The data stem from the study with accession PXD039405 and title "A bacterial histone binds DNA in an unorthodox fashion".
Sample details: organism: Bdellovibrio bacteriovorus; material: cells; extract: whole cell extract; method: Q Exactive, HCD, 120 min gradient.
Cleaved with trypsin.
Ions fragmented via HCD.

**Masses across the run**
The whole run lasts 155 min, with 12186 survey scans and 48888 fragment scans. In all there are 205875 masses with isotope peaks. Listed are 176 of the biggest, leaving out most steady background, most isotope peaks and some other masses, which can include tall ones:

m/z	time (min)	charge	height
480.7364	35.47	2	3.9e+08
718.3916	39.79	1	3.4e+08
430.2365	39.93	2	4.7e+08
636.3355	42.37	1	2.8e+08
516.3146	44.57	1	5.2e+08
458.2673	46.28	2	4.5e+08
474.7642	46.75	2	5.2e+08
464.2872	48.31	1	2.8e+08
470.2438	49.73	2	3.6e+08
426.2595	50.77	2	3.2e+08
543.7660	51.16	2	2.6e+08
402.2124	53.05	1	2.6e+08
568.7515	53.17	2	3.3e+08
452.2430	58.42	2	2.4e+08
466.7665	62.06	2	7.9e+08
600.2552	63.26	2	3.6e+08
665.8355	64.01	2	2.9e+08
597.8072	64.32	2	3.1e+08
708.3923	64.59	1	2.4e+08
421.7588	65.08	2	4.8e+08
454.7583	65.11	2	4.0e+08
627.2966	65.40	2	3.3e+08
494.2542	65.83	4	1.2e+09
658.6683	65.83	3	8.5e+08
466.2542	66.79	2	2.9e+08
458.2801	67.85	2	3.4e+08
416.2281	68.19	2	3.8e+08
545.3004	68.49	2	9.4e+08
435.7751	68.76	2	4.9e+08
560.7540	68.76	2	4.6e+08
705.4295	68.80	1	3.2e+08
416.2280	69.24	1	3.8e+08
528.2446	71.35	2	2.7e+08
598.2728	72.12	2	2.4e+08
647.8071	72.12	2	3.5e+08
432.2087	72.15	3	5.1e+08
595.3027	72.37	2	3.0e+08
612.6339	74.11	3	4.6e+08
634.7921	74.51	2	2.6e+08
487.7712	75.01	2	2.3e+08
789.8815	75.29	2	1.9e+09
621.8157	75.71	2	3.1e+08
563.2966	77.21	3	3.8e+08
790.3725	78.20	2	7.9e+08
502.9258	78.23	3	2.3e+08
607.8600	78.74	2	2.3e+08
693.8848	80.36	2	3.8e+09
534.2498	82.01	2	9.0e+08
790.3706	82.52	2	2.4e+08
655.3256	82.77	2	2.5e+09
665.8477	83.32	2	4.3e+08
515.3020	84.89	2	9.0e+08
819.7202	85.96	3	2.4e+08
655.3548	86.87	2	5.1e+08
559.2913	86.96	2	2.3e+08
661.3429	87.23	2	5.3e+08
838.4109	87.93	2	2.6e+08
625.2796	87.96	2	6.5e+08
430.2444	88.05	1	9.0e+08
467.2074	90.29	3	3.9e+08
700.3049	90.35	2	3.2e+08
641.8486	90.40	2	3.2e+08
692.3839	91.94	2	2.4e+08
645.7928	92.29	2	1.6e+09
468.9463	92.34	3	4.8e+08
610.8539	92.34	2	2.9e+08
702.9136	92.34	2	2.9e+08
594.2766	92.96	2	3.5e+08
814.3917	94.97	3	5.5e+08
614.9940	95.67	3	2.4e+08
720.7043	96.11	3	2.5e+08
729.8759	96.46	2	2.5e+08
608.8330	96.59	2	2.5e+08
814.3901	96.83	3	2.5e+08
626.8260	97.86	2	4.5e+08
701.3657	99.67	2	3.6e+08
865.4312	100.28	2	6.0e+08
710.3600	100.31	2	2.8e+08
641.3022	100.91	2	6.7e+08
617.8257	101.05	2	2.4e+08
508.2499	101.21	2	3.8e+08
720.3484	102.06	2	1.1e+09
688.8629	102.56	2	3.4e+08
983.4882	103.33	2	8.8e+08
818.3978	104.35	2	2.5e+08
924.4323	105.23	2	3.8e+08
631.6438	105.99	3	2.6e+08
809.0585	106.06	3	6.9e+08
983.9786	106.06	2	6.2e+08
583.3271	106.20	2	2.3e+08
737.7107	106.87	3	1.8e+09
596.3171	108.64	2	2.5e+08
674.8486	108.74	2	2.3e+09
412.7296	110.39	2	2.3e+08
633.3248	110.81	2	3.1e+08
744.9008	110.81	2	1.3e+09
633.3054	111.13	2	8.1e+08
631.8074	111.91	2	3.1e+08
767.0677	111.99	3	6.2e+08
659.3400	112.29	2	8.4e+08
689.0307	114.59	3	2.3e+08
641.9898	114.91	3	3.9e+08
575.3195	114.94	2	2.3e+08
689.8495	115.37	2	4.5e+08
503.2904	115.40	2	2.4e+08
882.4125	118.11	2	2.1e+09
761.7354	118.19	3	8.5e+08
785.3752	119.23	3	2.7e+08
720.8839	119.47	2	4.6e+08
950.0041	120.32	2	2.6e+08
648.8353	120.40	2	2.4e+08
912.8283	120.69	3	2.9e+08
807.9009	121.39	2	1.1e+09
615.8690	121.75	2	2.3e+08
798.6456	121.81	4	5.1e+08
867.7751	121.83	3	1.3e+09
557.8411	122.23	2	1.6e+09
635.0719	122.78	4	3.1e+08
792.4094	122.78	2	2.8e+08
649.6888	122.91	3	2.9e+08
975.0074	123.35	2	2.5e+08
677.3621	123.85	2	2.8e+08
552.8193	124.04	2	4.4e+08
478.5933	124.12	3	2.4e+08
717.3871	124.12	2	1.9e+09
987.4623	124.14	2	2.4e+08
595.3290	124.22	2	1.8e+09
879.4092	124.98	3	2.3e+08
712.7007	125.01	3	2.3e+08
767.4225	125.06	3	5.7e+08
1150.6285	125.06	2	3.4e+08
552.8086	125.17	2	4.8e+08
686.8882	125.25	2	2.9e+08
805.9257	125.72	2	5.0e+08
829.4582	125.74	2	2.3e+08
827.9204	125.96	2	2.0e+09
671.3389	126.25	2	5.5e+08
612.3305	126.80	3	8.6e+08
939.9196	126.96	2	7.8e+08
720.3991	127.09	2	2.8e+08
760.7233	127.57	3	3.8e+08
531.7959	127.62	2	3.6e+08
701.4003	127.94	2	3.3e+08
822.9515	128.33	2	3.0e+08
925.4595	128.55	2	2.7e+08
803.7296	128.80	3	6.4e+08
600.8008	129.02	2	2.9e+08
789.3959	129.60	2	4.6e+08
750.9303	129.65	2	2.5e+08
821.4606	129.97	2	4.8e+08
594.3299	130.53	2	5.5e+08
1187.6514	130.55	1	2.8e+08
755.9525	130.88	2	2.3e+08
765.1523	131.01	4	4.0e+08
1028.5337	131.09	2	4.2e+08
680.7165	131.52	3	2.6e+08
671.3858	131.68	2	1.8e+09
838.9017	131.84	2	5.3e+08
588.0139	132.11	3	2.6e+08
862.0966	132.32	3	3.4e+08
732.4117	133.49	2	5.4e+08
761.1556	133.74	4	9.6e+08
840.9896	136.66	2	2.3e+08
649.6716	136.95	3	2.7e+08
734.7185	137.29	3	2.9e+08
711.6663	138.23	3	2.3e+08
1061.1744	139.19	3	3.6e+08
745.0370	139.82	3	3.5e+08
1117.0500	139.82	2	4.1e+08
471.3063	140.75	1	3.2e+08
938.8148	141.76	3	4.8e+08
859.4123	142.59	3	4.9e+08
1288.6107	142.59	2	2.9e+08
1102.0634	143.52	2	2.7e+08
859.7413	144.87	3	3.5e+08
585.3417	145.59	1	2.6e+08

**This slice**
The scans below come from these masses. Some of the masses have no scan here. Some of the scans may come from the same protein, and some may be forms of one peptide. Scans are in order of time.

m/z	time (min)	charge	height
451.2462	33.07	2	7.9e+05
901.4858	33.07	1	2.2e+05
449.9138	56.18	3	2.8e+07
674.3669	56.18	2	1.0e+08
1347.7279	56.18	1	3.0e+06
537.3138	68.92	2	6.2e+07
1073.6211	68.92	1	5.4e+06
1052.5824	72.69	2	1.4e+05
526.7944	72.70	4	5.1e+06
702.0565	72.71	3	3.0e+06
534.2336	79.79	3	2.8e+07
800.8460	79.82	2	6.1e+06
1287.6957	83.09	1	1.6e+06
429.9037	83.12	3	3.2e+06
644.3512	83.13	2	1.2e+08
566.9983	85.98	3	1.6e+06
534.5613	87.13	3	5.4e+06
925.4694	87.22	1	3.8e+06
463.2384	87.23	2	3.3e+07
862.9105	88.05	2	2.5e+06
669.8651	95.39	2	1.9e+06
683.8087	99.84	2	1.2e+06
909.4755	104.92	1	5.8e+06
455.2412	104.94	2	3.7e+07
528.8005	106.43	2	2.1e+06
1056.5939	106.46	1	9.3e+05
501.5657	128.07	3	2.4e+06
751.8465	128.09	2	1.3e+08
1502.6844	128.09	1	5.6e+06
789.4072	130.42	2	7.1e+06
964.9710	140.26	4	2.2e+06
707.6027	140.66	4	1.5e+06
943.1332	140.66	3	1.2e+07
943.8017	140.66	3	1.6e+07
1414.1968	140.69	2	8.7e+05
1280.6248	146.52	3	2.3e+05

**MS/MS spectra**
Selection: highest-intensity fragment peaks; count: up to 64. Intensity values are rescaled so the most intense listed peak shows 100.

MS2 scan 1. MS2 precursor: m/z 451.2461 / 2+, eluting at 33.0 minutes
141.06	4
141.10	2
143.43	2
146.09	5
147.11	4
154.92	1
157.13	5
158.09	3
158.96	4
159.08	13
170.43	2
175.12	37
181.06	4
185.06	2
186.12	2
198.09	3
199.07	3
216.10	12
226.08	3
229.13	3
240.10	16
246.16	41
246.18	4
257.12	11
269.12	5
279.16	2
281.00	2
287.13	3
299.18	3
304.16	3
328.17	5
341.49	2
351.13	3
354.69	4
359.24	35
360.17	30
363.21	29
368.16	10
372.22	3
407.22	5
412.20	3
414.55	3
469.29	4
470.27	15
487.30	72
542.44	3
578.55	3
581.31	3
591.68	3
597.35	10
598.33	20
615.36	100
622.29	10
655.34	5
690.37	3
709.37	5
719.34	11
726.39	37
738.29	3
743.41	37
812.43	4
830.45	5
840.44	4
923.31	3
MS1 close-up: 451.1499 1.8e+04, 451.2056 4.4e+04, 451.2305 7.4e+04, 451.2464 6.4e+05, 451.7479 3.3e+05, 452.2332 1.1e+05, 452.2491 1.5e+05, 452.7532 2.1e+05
Peak annotations: 175.12: y1 | 246.16: y2 | 359.24: y3 | 487.30: y4 | 615.36: y5 | 743.41: y6 | 830.45: y7 | 159.08: b2 | 287.13: b3 | 158.09: y1-NH3 | 229.13: y2-NH3 | 469.29: y4-H2O | 470.27: y4-NH3 | 598.33: y5-NH3 | 726.39: y6-NH3 | 812.43: y7-H2O | 407.22: y7-NH3++ | 141.06: b2-H2O | 269.12: b3-H2O | 709.37: b7-H2O | 198.09: int. SQ-H2O | 216.10: int. SQ | 257.12: int. QQ
Proposed sequence: ASQQQLAR, probability 0.99

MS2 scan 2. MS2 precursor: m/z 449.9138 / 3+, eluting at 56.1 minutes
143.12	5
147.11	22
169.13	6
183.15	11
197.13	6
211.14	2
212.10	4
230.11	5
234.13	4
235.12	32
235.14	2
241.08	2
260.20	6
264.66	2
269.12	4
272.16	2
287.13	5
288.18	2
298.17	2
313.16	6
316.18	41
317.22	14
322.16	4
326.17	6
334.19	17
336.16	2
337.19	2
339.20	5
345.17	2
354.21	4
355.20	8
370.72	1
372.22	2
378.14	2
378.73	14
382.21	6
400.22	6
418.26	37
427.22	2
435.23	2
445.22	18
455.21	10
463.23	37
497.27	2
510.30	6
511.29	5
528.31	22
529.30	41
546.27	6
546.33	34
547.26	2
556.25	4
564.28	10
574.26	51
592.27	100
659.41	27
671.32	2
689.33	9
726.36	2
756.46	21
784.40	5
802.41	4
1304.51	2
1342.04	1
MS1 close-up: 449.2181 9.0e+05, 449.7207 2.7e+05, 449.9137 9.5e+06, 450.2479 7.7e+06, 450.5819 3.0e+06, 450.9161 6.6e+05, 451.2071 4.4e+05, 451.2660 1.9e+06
Peak annotations: 147.11: y1 | 260.20: y2 | 317.22: y3 | 418.26: y4 | 659.41: y6 | 756.46: y7 | 378.73: y7++ | 235.12: b2 | 334.19: b3 | 463.23: b4 | 592.27: b5 | 689.33: b6 | 345.17: b6++ | 802.41: b7 | 528.31: y5-H2O | 529.30: y5-NH3 | 264.66: y5-H2O++ | 316.18: b3-H2O | 445.22: b4-H2O | 574.26: b5-H2O | 671.32: b6-H2O | 336.16: b6-H2O++ | 784.40: b7-H2O | 435.23: a4 | 564.28: a5 | 169.13: int. PV-CO | 183.15: int. PL-CO | 197.13: int. PV | 211.14: int. PL | 212.10: int. QT-H2O | 230.11: int. QT | 269.12: int. QTG-H2O | 272.16: int. TGI | 287.13: int. QTG | 326.17: int. PVE | 339.20: int. PLQ | 400.22: int. LQTG | 455.21: int. PVEE | 497.27: int. PLQTG
Proposed sequence: HPVEEPLQTGIK, probability 0.99

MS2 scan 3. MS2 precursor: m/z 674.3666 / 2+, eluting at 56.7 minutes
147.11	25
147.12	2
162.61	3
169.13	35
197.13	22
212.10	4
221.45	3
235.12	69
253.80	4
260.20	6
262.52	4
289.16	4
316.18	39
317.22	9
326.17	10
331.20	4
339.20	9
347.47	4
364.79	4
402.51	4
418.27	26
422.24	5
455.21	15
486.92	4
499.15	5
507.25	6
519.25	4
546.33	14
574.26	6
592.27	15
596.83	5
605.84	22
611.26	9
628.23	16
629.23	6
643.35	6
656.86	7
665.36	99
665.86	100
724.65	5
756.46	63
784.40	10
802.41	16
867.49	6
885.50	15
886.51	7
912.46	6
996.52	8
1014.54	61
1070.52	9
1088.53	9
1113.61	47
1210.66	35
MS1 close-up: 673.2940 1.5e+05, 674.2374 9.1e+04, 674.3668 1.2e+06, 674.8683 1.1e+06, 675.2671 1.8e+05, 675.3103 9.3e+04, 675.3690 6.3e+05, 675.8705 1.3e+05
The same neutral mass as scan 2, at another charge. Recurring here: that scan's b2, b5, b7, y1, y2, y3, y4 and y7.
Peak annotations: 147.11: y1 | 260.20: y2 | 317.22: y3 | 418.27: y4 | 546.33: y5 | 756.46: y7 | 885.50: y8 | 1014.54: y9 | 1113.61: y10 | 1210.66: y11 | 605.84: y11++ | 235.12: b2 | 592.27: b5 | 802.41: b7 | 1088.53: b10 | 867.49: y8-H2O | 996.52: y9-H2O | 596.83: y11-H2O++ | 316.18: b3-H2O | 574.26: b5-H2O | 784.40: b7-H2O | 912.46: b8-H2O | 507.25: b9-H2O++ | 1070.52: b10-H2O | 665.36: precursor-H2O++ | 665.86: precursor-NH3++ | 169.13: int. PV-CO | 197.13: int. PV | 326.17: int. PVE | 339.20: int. PLQ | 455.21: int. PVEE
Proposed sequence: HPVEEPLQTGIK, probability 0.99

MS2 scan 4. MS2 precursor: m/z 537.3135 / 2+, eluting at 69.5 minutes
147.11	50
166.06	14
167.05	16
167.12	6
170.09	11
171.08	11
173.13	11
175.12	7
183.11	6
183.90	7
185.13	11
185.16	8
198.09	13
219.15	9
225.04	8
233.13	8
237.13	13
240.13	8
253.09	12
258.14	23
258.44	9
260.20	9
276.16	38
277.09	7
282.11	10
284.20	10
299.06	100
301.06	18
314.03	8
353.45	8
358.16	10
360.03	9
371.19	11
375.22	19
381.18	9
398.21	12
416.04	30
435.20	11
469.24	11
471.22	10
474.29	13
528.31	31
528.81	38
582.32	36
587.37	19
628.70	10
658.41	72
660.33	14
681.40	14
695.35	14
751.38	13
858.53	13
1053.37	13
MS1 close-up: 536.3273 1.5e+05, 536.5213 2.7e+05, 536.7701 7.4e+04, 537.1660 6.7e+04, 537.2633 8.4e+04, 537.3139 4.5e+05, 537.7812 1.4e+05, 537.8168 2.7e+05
Peak annotations: 147.11: y1 | 276.16: y2 | 375.22: y3 | 474.29: y4 | 587.37: y5 | 658.41: y6 | 858.53: y8 | 258.14: y2-H2O | 198.09: b2-H2O | 398.21: b4-H2O | 469.24: b5-H2O | 582.32: b6-H2O | 681.40: b7-H2O | 528.31: precursor-H2O++ | 185.13: int. AL | 284.20: int. VAL | 528.81: precursor-H2O++ isotope
Proposed sequence: QSTVALVVEK, probability 0.99

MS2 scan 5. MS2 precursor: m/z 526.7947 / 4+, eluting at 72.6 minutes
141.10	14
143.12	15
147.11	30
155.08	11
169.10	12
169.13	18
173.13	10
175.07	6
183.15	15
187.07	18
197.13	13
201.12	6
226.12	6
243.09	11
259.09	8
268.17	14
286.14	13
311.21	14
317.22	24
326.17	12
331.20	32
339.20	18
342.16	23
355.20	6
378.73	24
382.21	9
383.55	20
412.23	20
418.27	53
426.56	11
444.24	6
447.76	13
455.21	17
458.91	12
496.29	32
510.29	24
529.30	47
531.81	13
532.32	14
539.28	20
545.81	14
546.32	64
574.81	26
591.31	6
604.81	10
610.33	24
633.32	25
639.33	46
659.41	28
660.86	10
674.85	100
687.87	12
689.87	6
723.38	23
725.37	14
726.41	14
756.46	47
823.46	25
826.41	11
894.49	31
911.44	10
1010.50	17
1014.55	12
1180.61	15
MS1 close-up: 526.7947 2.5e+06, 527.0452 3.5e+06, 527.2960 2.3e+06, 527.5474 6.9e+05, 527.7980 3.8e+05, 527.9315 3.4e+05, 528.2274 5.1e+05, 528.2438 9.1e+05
Compared with scan 2, this peptide measures about 756.43 Da heavier. Recurring here: scan 2's y1, y3, y4, y6, y7 and y7++. Shifted by that mass, divided by the ion's charge: that scan's b6++ to 723.38 (b13++ here).
Peak annotations: 147.11: y1 | 317.22: y3 | 418.27: y4 | 546.32: y5 | 659.41: y6 | 756.46: y7 | 378.73: y7++ | 1014.55: y9 | 169.10: b2 | 226.12: b3 | 339.20: b4 | 894.49: b8 | 545.81: b10++ | 610.33: b11++ | 674.85: b12++ | 723.38: b13++ | 201.12: y4-NH3++ | 529.30: y5-NH3 | 141.10: a2 | 311.21: a4 | 155.08: int. PG | 169.13: int. PV-CO | 197.13: int. PV | 259.09: int. EE | 268.17: int. PGI | 326.17: int. PVE | 455.21: int. PVEE
Proposed sequence: APGIVYRHPVEEPLQTGIK, probability 0.99

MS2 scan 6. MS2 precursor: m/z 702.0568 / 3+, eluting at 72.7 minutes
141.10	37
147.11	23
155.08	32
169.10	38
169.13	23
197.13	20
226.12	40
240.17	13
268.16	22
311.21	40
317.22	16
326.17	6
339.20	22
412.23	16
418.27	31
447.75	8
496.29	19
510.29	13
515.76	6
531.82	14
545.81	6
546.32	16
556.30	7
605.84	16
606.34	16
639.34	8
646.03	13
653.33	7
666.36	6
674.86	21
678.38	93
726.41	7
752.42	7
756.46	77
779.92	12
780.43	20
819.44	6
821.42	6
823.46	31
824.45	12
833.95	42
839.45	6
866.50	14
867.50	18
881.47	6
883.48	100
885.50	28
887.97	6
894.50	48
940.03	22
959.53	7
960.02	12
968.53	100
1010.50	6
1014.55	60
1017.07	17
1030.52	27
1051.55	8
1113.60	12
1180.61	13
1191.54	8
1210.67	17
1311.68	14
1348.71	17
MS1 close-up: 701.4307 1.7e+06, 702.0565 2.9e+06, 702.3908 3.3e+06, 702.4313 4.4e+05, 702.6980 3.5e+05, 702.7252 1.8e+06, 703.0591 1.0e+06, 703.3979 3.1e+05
The same neutral mass as scan 5, in a different charge state and at about the same time. Shared peaks include scan 5's b10++, b12++, y1, y3, y4, y5, y7 and y9.
Peak annotations: 147.11: y1 | 317.22: y3 | 418.27: y4 | 546.32: y5 | 756.46: y7 | 885.50: y8 | 1014.55: y9 | 1210.67: y11 | 605.84: y11++ | 752.42: y13++ | 833.95: y14++ | 883.48: y15++ | 940.03: y16++ | 968.53: y17++ | 646.03: y17+++ | 1017.07: y18++ | 678.38: y18+++ | 169.10: b2 | 226.12: b3 | 339.20: b4 | 894.50: b8 | 447.75: b8++ | 545.81: b10++ | 1348.71: b12 | 674.86: b12++ | 779.92: b14++ | 867.50: y8-H2O | 959.53: y17-H2O++ | 960.02: y17-NH3++ | 141.10: a2 | 311.21: a4 | 866.50: a8 | 155.08: int. PG | 169.13: int. PV-CO | 197.13: int. PV | 268.16: int. PGI | 326.17: int. PVE | 556.30: int. VYRH | 606.34: y11++ isotope | 780.43: b14++ isotope
Proposed sequence: APGIVYRHPVEEPLQTGIK, probability 0.99

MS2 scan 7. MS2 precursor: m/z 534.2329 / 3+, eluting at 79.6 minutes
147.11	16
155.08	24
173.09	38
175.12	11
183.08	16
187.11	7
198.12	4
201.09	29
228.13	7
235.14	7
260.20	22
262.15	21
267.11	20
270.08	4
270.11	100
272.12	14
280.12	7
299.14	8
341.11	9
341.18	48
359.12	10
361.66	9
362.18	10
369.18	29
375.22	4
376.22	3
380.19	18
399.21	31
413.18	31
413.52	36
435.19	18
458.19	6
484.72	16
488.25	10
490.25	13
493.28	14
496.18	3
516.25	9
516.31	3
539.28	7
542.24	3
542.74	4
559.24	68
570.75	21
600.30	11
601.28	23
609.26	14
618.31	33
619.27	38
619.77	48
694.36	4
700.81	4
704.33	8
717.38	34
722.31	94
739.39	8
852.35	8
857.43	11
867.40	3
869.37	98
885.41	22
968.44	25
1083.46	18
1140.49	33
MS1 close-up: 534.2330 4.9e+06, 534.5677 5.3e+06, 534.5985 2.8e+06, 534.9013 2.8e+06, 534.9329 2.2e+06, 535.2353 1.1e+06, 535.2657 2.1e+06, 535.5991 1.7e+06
Peak annotations: 175.12: y1 | 262.15: y2 | 399.21: y3 | 559.24: y4 | 280.12: y4++ | 722.31: y5 | 361.66: y5++ | 869.37: y6 | 435.19: y6++ | 968.44: y7 | 484.72: y7++ | 1083.46: y8 | 542.24: y8++ | 1140.49: y9 | 570.75: y9++ | 619.27: y10++ | 413.18: y10+++ | 700.81: y11++ | 201.09: b2 | 852.35: y6-NH3 | 183.08: b2-H2O | 173.09: a2 | 155.08: int. PG | 270.11: int. PGD | 272.12: int. GDV | 369.18: int. PGDV | 516.25: int. PGDVF | 413.52: y10+++ isotope | 542.74: y8++ isotope | 619.77: y10++ isotope
Proposed sequence: EAYPGDVFYC(+57.02)HSR, probability 0.99
Probable second peptide in the scan: HEIIDGGYVQDDIK [z=3] - 147.11: y1 | 260.20: y2 | 267.11: b2 | 375.22: y3 | 380.19: b3 | 490.25: y4 | 493.28: b4 | 618.31: y5 | 717.38: y6 | 885.41: b8

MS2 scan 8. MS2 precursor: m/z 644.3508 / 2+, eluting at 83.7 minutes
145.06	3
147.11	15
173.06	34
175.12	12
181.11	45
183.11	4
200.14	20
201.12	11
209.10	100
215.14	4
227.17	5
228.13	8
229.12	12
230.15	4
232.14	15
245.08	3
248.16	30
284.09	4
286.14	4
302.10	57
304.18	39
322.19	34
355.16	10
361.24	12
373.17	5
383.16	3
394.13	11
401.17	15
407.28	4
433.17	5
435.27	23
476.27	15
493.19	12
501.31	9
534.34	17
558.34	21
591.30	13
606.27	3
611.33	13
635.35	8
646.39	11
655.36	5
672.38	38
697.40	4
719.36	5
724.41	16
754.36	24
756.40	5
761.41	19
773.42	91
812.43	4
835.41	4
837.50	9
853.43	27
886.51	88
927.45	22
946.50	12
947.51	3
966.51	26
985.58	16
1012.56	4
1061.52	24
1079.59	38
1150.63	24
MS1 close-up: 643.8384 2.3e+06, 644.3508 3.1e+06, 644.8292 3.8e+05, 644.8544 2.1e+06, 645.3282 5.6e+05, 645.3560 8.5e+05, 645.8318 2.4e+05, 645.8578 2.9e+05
Peak annotations: 147.11: y1 | 248.16: y2 | 361.24: y3 | 476.27: y4 | 591.30: y5 | 754.36: y6 | 853.43: y7 | 966.51: y8 | 1079.59: y9 | 1150.63: y10 | 209.10: b2 | 322.19: b3 | 435.27: b4 | 534.34: b5 | 697.40: b6 | 812.43: b7 | 927.45: b8 | 230.15: y2-H2O | 835.41: y7-H2O | 304.18: b3-H2O | 181.11: a2 | 407.28: a4 | 635.35: precursor-H2O++ | 201.12: int. DL-CO | 215.14: int. LT | 227.17: int. LI | 229.12: int. DL | 394.13: int. YDD | 493.19: int. VYDD
Proposed sequence: HALIVYDDLTK, probability 0.99

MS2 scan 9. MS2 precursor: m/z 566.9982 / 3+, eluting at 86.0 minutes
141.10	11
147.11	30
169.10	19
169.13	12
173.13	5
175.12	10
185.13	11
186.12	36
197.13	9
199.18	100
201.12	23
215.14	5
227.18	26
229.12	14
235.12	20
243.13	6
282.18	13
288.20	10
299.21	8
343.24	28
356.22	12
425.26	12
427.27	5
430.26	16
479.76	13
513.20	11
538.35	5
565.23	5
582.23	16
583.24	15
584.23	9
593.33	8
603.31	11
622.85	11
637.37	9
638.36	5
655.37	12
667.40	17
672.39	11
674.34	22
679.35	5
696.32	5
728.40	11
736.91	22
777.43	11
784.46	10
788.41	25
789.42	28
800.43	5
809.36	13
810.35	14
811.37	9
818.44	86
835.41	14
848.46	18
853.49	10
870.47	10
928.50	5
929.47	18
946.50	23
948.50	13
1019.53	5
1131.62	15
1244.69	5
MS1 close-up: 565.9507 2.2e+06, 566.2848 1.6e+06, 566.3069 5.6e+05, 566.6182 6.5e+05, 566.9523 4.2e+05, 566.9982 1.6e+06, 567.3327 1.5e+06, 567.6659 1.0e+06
Peak annotations: 147.11: y1 | 343.24: y3 | 430.26: y4 | 593.33: y5 | 818.44: y7 | 946.50: y8 | 1131.62: y9 | 1244.69: y10 | 622.85: y10++ | 672.39: y11++ | 736.91: y12++ | 227.18: b2 | 356.22: b3 | 800.43: y7-H2O | 928.50: y8-H2O | 929.47: y8-NH3 | 728.40: y12-NH3++ | 784.46: y13-H2O++ | 199.18: a2 | 169.13: int. PV-CO | 197.13: int. PV | 201.12: int. EV-CO | 215.14: int. IE-CO | 229.12: int. EV | 243.13: int. IE | 299.21: int. LK(+57.02) | 427.27: int. LK(+57.02)Q
Proposed sequence: LIEVLK(+57.02)QPQYSPVK, probability 0.90

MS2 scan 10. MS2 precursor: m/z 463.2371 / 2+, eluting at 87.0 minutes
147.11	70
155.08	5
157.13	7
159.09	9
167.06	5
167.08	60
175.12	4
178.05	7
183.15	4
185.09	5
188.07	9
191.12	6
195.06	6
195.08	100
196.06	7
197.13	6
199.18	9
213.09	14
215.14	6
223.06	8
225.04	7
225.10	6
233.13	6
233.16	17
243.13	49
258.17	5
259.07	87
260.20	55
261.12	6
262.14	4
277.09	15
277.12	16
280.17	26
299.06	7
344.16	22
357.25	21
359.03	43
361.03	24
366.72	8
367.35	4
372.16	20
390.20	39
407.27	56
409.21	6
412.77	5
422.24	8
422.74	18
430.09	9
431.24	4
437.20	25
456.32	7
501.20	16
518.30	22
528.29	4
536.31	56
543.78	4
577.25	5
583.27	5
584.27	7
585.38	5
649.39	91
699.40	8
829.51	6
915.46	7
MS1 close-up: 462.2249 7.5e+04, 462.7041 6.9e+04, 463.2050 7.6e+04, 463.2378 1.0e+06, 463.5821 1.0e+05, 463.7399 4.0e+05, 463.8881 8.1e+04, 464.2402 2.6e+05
Peak annotations: 147.11: y1 | 260.20: y2 | 407.27: y3 | 536.31: y4 | 649.39: y5 | 277.09: b2 | 518.30: y4-H2O | 390.20: y6-NH3++ | 213.09: b2-CH4SO | 259.07: b2-H2O | 372.16: b3-H2O | 501.20: b4-H2O | 431.24: precursor-CH4SO++ | 215.14: int. IE-CO | 243.13: int. IE | 277.12: int. EF
Proposed sequence: EM(+15.99)IEFLK, probability 0.99

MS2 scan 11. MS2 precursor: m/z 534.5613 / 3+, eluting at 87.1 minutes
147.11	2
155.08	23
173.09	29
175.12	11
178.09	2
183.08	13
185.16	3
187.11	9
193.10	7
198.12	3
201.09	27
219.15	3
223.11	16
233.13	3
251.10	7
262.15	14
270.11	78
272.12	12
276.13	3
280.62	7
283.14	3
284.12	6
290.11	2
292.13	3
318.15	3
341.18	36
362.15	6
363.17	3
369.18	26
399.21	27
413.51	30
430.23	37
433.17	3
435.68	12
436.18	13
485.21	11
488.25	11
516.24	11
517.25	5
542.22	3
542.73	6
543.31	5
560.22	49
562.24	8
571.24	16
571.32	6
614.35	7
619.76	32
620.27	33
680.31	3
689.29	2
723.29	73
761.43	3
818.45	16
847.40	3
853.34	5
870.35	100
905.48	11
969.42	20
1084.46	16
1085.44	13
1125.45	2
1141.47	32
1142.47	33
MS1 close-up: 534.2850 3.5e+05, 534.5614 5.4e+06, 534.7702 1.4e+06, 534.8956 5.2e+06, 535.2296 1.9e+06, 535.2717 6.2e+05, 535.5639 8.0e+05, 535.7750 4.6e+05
Peak annotations: no assignments
Proposed sequence: not identified

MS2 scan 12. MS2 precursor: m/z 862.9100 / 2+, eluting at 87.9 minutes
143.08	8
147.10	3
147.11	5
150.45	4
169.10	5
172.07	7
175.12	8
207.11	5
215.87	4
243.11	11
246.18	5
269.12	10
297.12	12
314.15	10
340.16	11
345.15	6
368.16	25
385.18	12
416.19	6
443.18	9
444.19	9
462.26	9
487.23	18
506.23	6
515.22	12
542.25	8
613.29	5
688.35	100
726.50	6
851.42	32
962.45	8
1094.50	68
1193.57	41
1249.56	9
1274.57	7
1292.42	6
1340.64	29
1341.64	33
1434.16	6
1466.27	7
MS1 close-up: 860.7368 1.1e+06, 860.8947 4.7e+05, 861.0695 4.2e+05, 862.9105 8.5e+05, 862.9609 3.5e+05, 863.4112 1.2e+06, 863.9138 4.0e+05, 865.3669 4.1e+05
Peak annotations: 147.11: y1 | 246.18: y2 | 462.26: y4 | 688.35: y6 | 851.42: y7 | 1094.50: y9 | 1193.57: y10 | 1340.64: y11 | 143.08: b2 | 314.15: b4 | 385.18: b5 | 962.45: y8-NH3 | 297.12: b4-NH3 | 368.16: b5-NH3 | 515.22: b6-NH3 | 172.07: int. GN | 243.11: int. AGN | 443.18: int. PETD | 542.25: int. PETDV | 1341.64: y11 isotope
Proposed sequence: AAGNAFVDQYPETDVK, probability 0.99

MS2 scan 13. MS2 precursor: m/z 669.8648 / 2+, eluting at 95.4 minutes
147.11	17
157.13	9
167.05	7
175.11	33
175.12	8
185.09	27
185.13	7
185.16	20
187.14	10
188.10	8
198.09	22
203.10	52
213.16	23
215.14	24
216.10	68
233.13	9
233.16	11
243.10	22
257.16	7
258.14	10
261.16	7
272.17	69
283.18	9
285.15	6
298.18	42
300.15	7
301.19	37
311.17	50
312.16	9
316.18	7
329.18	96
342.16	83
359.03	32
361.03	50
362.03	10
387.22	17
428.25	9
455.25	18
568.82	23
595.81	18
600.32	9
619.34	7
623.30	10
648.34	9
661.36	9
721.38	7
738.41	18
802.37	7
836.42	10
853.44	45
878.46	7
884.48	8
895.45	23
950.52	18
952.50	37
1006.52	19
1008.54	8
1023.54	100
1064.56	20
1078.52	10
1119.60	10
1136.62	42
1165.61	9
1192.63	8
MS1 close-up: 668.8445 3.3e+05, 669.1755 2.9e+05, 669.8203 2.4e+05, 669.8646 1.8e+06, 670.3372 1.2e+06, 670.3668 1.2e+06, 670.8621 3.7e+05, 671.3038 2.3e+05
Peak annotations: 147.11: y1 | 853.44: y7 | 952.50: y8 | 1023.54: y9 | 1136.62: y10 | 568.82: y10++ | 619.34: y11++ | 203.10: b2 | 316.18: b3 | 387.22: b4 | 623.30: b6 | 950.52: b9 | 1064.56: b10 | 1192.63: b11 | 257.16: y2-H2O | 258.14: y2-NH3 | 836.42: y7-NH3 | 1006.52: y9-NH3 | 1119.60: y10-NH3 | 185.09: b2-H2O | 298.18: b3-H2O | 175.11: a2 | 661.36: precursor-NH3++
Proposed sequence: TTIAVDTIINQK plus a sodium ion in place of a proton (+21.982 Da), site not determined, probability 0.90

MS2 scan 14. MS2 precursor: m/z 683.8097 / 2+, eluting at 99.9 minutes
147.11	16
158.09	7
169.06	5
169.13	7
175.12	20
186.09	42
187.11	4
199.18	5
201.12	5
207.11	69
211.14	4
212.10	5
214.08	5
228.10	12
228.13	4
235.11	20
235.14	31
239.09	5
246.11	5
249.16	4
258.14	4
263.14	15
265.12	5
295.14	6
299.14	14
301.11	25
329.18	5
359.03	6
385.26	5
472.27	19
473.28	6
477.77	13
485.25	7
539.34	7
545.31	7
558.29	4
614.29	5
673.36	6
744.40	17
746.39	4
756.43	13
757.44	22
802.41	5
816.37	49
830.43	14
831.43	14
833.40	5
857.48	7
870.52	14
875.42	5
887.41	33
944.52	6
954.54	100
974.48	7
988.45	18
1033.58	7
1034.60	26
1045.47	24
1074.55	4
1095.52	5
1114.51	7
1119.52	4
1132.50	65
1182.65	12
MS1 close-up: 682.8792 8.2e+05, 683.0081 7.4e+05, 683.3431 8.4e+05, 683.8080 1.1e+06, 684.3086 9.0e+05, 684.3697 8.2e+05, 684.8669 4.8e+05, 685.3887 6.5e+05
Peak annotations: 175.12: y1 | 485.25: y3 | 614.29: y4 | 816.37: y6 | 887.41: y7 | 988.45: y8 | 1045.47: y9 | 1132.50: y10 | 235.11: b2 | 158.09: y1-NH3 | 1114.51: y10-H2O | 207.11: a2 | 228.10: int. SGT-H2O | 246.11: int. SGT
Proposed sequence: AYSGTAMAEYFR, probability 0.99

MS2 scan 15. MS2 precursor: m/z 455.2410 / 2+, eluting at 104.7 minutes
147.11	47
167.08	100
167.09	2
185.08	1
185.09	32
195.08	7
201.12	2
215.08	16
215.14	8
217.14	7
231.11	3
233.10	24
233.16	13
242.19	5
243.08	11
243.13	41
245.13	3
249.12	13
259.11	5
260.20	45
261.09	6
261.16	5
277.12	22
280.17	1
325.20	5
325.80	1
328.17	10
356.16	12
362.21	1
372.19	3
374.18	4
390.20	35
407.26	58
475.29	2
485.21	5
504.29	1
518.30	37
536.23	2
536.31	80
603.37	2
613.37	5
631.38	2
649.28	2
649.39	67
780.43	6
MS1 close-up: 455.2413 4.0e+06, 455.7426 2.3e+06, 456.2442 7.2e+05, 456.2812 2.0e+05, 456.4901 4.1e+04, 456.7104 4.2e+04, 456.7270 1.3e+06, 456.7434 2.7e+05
Compared with scan 10, this peptide measures about 15.99 Da lighter. The peaks in common include that scan's y1, y2, y3, y4 and y5. Shifted by that mass: scan 10's b2 to 261.09.
Peak annotations: 147.11: y1 | 260.20: y2 | 407.26: y3 | 536.31: y4 | 649.39: y5 | 325.20: y5++ | 780.43: y6 | 261.09: b2 | 374.18: b3 | 242.19: y2-H2O | 518.30: y4-H2O | 631.38: y5-H2O | 243.08: b2-H2O | 356.16: b3-H2O | 485.21: b4-H2O | 233.10: a2 | 215.14: int. IE-CO | 217.14: int. MI-CO | 233.16: int. FL-CO | 243.13: int. IE | 245.13: int. MI | 249.12: int. EF-CO | 259.11: int. EF-H2O | 261.16: int. FL | 277.12: int. EF | 372.19: int. IEF-H2O | 390.20: int. IEF
Proposed sequence: EMIEFLK, probability 0.99

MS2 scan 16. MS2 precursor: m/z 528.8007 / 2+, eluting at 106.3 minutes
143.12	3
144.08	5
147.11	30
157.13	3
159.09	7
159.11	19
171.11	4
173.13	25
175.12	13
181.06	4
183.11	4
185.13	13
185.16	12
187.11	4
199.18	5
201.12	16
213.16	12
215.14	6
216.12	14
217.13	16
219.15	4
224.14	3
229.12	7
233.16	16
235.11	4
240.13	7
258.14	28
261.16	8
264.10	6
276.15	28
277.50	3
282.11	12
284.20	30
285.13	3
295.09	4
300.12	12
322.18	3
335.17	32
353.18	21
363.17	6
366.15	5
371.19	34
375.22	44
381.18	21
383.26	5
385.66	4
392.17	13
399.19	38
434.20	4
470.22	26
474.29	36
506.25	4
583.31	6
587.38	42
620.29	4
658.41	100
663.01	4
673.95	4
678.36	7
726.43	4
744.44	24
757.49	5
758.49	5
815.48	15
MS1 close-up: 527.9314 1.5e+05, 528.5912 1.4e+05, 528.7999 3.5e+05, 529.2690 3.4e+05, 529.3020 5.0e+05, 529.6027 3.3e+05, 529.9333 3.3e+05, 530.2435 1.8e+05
Compared with scan 4, this peptide measures about 17.03 Da lighter. The peaks in common include that scan's y1, y2, y3, y4, y5 and y6.
Peak annotations: 147.11: y1 | 276.15: y2 | 375.22: y3 | 474.29: y4 | 587.38: y5 | 658.41: y6 | 757.49: y7 | 300.12: b3 | 399.19: b4 | 470.22: b5 | 583.31: b6 | 258.14: y2-H2O | 181.06: b2-H2O | 282.11: b3-H2O | 381.18: b4-H2O | 371.19: a4 | 143.12: int. VA-CO | 157.13: int. AL-CO | 171.11: int. VA | 173.13: int. TV-CO | 183.11: int. TV-H2O | 185.13: int. AL | 185.16: int. LV-CO | 201.12: int. TV | 213.16: int. LV | 229.12: int. VE | 284.20: int. VAL | 383.26: int. VALV
Proposed sequence: (-17.03)-QSTVALVVEK, probability 0.99

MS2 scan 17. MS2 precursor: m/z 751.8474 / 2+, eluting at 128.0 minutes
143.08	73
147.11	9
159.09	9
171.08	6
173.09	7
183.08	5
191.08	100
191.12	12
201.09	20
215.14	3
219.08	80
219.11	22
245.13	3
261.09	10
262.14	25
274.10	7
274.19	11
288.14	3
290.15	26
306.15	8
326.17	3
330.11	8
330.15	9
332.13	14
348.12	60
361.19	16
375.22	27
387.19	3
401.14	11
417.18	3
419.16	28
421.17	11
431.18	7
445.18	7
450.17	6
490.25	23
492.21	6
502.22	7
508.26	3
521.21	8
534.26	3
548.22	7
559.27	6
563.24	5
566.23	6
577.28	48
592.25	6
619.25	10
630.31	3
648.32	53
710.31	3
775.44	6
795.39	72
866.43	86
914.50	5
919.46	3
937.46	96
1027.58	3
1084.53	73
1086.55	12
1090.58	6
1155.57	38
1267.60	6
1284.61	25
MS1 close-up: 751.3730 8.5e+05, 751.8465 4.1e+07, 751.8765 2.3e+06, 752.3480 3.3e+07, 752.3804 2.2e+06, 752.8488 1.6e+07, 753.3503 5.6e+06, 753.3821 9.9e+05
Peak annotations: 147.11: y1 | 262.14: y2 | 375.22: y3 | 490.25: y4 | 577.28: y5 | 648.32: y6 | 795.39: y7 | 866.43: y8 | 937.46: y9 | 1084.53: y10 | 1155.57: y11 | 1284.61: y12 | 219.08: b2 | 348.12: b3 | 419.16: b4 | 566.23: b5 | 559.27: y5-H2O | 630.31: y6-H2O | 919.46: y9-H2O | 534.26: y10-NH3++ | 330.11: b3-H2O | 548.22: b5-H2O | 619.25: b6-H2O | 191.08: a2 | 143.08: int. AA | 173.09: int. EA-CO | 183.08: int. EA-H2O | 191.12: int. AF-CO | 201.09: int. EA | 219.11: int. AF | 261.09: int. ME | 274.10: int. ASD | 288.14: int. FAS-H2O | 290.15: int. AFA | 306.15: int. FAS | 332.13: int. MEA | 361.19: int. AFAA | 387.19: int. ASDL | 421.17: int. FASD | 431.18: int. SDLD
Proposed sequence: SMEAFAAFASDLDK, probability 0.99

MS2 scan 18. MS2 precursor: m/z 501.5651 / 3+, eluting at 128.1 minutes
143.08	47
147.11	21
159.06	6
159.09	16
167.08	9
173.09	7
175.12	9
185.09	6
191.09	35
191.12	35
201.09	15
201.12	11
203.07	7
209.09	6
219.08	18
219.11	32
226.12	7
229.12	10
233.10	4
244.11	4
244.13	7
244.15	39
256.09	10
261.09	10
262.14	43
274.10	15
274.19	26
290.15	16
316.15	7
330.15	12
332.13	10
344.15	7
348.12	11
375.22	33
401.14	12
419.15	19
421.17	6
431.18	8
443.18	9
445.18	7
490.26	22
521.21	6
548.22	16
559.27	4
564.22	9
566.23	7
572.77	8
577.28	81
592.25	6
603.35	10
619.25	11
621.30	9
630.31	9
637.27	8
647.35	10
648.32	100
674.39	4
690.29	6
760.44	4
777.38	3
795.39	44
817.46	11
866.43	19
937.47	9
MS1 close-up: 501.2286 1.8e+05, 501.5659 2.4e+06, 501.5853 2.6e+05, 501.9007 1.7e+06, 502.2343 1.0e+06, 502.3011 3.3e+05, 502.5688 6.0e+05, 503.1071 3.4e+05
The same neutral mass as scan 17, in a different charge state and at about the same time. Recurring here: that scan's y1, y2, y3, y5, y6, y7, y8 and y9.
Peak annotations: 147.11: y1 | 262.14: y2 | 375.22: y3 | 577.28: y5 | 648.32: y6 | 795.39: y7 | 866.43: y8 | 937.47: y9 | 219.08: b2 | 348.12: b3 | 566.23: b5 | 637.27: b6 | 244.13: y2-H2O | 559.27: y5-H2O | 630.31: y6-H2O | 316.15: y6-NH3++ | 777.38: y7-H2O | 548.22: b5-H2O | 619.25: b6-H2O | 690.29: b7-H2O | 191.09: a2 | 143.08: int. AA | 173.09: int. EA-CO | 191.12: int. AF-CO | 201.09: int. EA | 201.12: int. DL-CO | 203.07: int. SD | 219.11: int. AF | 229.12: int. DL | 233.10: int. ME-CO | 256.09: int. ASD-H2O | 261.09: int. ME | 274.10: int. ASD | 290.15: int. AFA | 332.13: int. MEA | 344.15: int. DLD | 421.17: int. FASD | 431.18: int. SDLD
Proposed sequence: SMEAFAAFASDLDK, probability 0.99

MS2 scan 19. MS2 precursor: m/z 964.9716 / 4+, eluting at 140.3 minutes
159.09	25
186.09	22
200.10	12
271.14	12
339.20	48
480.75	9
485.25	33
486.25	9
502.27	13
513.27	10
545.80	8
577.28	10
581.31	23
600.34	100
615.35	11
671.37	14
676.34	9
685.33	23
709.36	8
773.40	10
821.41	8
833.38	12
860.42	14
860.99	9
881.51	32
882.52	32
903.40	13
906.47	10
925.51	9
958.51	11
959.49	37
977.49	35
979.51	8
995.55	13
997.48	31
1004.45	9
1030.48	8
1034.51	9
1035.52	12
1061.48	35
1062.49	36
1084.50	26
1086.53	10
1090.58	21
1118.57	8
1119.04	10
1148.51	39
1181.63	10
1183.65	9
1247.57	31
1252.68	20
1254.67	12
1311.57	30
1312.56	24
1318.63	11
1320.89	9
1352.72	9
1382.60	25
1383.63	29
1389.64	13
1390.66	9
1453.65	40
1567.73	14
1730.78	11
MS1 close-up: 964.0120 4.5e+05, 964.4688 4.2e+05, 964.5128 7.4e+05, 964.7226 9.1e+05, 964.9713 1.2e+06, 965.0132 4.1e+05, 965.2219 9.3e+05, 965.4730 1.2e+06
Peak annotations: 485.25: y3 | 685.33: y5 | 903.40: y7 | 1004.45: y8 | 1061.48: y9 | 1148.51: y10 | 1311.57: y11 | 1382.60: y12 | 1453.65: y13 | 1034.51: y18++ | 200.10: b3 | 271.14: b4 | 513.27: b6 | 676.34: b7 | 977.49: b10 | 1090.58: b11 | 997.48: y9-CH4SO | 1084.50: y10-CH4SO | 1247.57: y11-CH4SO | 860.42: b9-H2O | 959.49: b10-H2O | 502.27: int. PLQY | 615.35: int. PLQYL | 1062.49: y9 isotope
Proposed sequence: AAGALEYTTVIAANASDPAPLQYLAAYSGTAM(+15.99)AEYFR isolated at M+2, probability 0.85

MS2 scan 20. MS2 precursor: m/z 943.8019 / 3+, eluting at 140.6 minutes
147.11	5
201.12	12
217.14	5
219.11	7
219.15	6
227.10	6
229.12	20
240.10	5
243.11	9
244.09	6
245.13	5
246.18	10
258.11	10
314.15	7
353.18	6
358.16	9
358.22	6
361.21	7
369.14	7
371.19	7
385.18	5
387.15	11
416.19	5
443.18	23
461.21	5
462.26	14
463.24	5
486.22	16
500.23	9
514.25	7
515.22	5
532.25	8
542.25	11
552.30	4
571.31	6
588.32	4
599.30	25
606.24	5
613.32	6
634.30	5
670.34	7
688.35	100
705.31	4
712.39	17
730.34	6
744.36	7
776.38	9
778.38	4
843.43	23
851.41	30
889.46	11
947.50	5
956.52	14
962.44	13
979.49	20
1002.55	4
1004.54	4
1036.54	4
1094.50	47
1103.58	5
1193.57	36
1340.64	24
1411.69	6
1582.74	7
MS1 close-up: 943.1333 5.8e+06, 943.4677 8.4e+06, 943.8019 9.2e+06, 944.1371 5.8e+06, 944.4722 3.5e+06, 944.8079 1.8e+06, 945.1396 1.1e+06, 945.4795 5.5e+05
Peak annotations: 147.11: y1 | 246.18: y2 | 361.21: y3 | 462.26: y4 | 688.35: y6 | 851.41: y7 | 1094.50: y9 | 1193.57: y10 | 1340.64: y11 | 1411.69: y12 | 1582.74: y14 | 229.12: b2 | 358.16: b3 | 486.22: b4 | 599.30: b5 | 712.39: b6 | 843.43: b7 | 956.52: b8 | 1103.58: b9 | 670.34: y6-H2O | 962.44: y8-NH3 | 201.12: a2 | 571.31: a5 | 217.14: int. IM-CO | 219.11: int. FA | 227.10: int. PE | 240.10: int. EQ-H2O | 243.11: int. AGN | 244.09: int. DQ | 245.13: int. IM | 258.11: int. EQ | 314.15: int. AAGN | 353.18: int. EQI-H2O | 358.22: int. IIM | 369.14: int. EEQ-H2O | 371.19: int. EQI | 387.15: int. EEQ | 443.18: int. PETD | 500.23: int. EEQI | 542.25: int. PETDV
Proposed sequence: VEEQIIMIFAAGNAFVDQYPETDVK isolated at M+2, probability 0.99

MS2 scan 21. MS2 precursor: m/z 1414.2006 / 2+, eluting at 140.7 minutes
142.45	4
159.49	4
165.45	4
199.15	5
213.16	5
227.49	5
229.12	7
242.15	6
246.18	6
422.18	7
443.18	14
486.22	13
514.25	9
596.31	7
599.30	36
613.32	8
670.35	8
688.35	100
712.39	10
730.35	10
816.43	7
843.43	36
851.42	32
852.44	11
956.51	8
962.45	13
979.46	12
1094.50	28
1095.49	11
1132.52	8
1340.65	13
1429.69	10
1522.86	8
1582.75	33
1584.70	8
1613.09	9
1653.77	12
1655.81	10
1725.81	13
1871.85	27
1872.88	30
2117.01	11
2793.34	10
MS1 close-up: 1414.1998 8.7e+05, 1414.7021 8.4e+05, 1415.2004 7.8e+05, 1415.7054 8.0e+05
Compared with scan 12, this peptide measures about 1102.58 Da heavier. Shared peaks include that scan's y2, y6, y7, y9 and y11.
Peak annotations: 246.18: y2 | 688.35: y6 | 851.42: y7 | 979.46: y8 | 1094.50: y9 | 1340.65: y11 | 1582.75: y14 | 1653.77: y15 | 1871.85: y17 | 229.12: b2 | 486.22: b4 | 599.30: b5 | 712.39: b6 | 843.43: b7 | 956.51: b8 | 670.35: y6-H2O | 962.45: y8-NH3 | 242.15: int. QI | 443.18: int. PETD
Proposed sequence: VEEQIIMIFAAGNAFVDQYPETDVK, probability 0.99

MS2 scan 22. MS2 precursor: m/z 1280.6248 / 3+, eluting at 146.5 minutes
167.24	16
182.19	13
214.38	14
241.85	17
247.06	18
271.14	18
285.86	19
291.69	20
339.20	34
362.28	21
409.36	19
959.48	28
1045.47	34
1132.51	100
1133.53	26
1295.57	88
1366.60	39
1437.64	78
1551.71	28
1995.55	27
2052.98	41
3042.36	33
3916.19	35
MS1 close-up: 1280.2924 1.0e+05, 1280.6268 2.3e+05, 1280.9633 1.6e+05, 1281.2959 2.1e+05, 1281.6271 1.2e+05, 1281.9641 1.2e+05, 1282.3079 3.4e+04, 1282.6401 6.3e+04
Peak annotations: 1045.47: y9 | 1132.51: y10 | 1295.57: y11 | 1366.60: y12 | 1437.64: y13 | 271.14: b4 | 959.48: b10-H2O | 339.20: int. PLQ
Proposed sequence: AAGALEYTTVIAANASDPAPLQYLAAYSGTAMAEYFR isolated at M+1, probability 0.30; or AAGALEYTTVIAANASDPAPLQ(+0.98)YLAAYSGTAMAEYFR, probability 0.20; or AAGALEYTTVIAAN(+0.98)ASDPAPLQYLAAYSGTAMAEYFR, probability 0.05

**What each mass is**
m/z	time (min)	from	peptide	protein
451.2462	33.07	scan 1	ASQQQLAR	atpA
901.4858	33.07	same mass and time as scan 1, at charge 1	ASQQQLAR	atpA
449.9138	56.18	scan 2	HPVEEPLQTGIK	atpA
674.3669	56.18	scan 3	HPVEEPLQTGIK	atpA
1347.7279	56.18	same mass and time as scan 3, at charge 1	HPVEEPLQTGIK	atpA
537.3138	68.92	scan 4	QSTVALVVEK	atpA
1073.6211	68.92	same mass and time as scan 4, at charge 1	QSTVALVVEK	atpA
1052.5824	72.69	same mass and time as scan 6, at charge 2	APGIVYRHPVEEPLQTGIK	atpA
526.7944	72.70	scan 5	APGIVYRHPVEEPLQTGIK	atpA
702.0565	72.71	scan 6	APGIVYRHPVEEPLQTGIK	atpA
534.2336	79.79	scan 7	EAYPGDVFYC(+57.02)HSR	atpA
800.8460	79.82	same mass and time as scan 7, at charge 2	EAYPGDVFYC(+57.02)HSR	atpA
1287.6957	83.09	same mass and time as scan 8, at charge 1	HALIVYDDLTK	atpA
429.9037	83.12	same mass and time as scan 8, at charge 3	HALIVYDDLTK	atpA
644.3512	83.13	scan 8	HALIVYDDLTK	atpA
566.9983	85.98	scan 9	LIEVLK(+57.02)QPQYSPVK	atpA
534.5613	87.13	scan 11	unlabelled	-
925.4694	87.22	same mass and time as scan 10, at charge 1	EM(+15.99)IEFLK	atpA
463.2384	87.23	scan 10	EM(+15.99)IEFLK	atpA
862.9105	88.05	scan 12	AAGNAFVDQYPETDVK	atpA
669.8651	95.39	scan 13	TTIAVDTIINQK with a sodium ion in place of a proton (+21.982 Da) (unlocalised)	atpA
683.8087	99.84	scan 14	AYSGTAMAEYFR	atpA
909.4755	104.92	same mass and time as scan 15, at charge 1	EMIEFLK	atpA
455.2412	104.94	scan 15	EMIEFLK	atpA
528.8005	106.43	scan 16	(-17.03)-QSTVALVVEK	atpA
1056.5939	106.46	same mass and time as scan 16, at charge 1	(-17.03)-QSTVALVVEK	atpA
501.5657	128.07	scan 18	SMEAFAAFASDLDK	atpA
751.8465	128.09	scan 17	SMEAFAAFASDLDK	atpA
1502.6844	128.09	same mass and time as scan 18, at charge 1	SMEAFAAFASDLDK	atpA
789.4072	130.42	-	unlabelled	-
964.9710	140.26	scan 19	AAGALEYTTVIAANASDPAPLQYLAAYSGTAM(+15.99)AEYFR isolated at M+2	atpA
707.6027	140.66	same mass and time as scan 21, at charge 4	VEEQIIMIFAAGNAFVDQYPETDVK	atpA
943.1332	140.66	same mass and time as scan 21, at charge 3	VEEQIIMIFAAGNAFVDQYPETDVK	atpA
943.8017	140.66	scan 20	VEEQIIMIFAAGNAFVDQYPETDVK isolated at M+2	atpA
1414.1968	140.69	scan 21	VEEQIIMIFAAGNAFVDQYPETDVK	atpA
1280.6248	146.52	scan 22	AAGALEYTTVIAANASDPAPLQYLAAYSGTAMAEYFR isolated at M+1 (only a guess)	atpA, if the peptide is right

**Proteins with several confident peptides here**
- Scans 1, 2, 3, 4, 5, 6, 7, 8, 9, 10, 12, 13, 14, 15, 16, 17, 18, 19, 20 and 21: 14 peptides of ATP synthase subunit alpha (atpA, Q6MGM5). These scans cover residues 135-153, 178-189, 204-213, 216-252, 257-267, 286-298, 393-414, 418-456 and 461-467 of its 507 residues. Scan 22 may belong here too.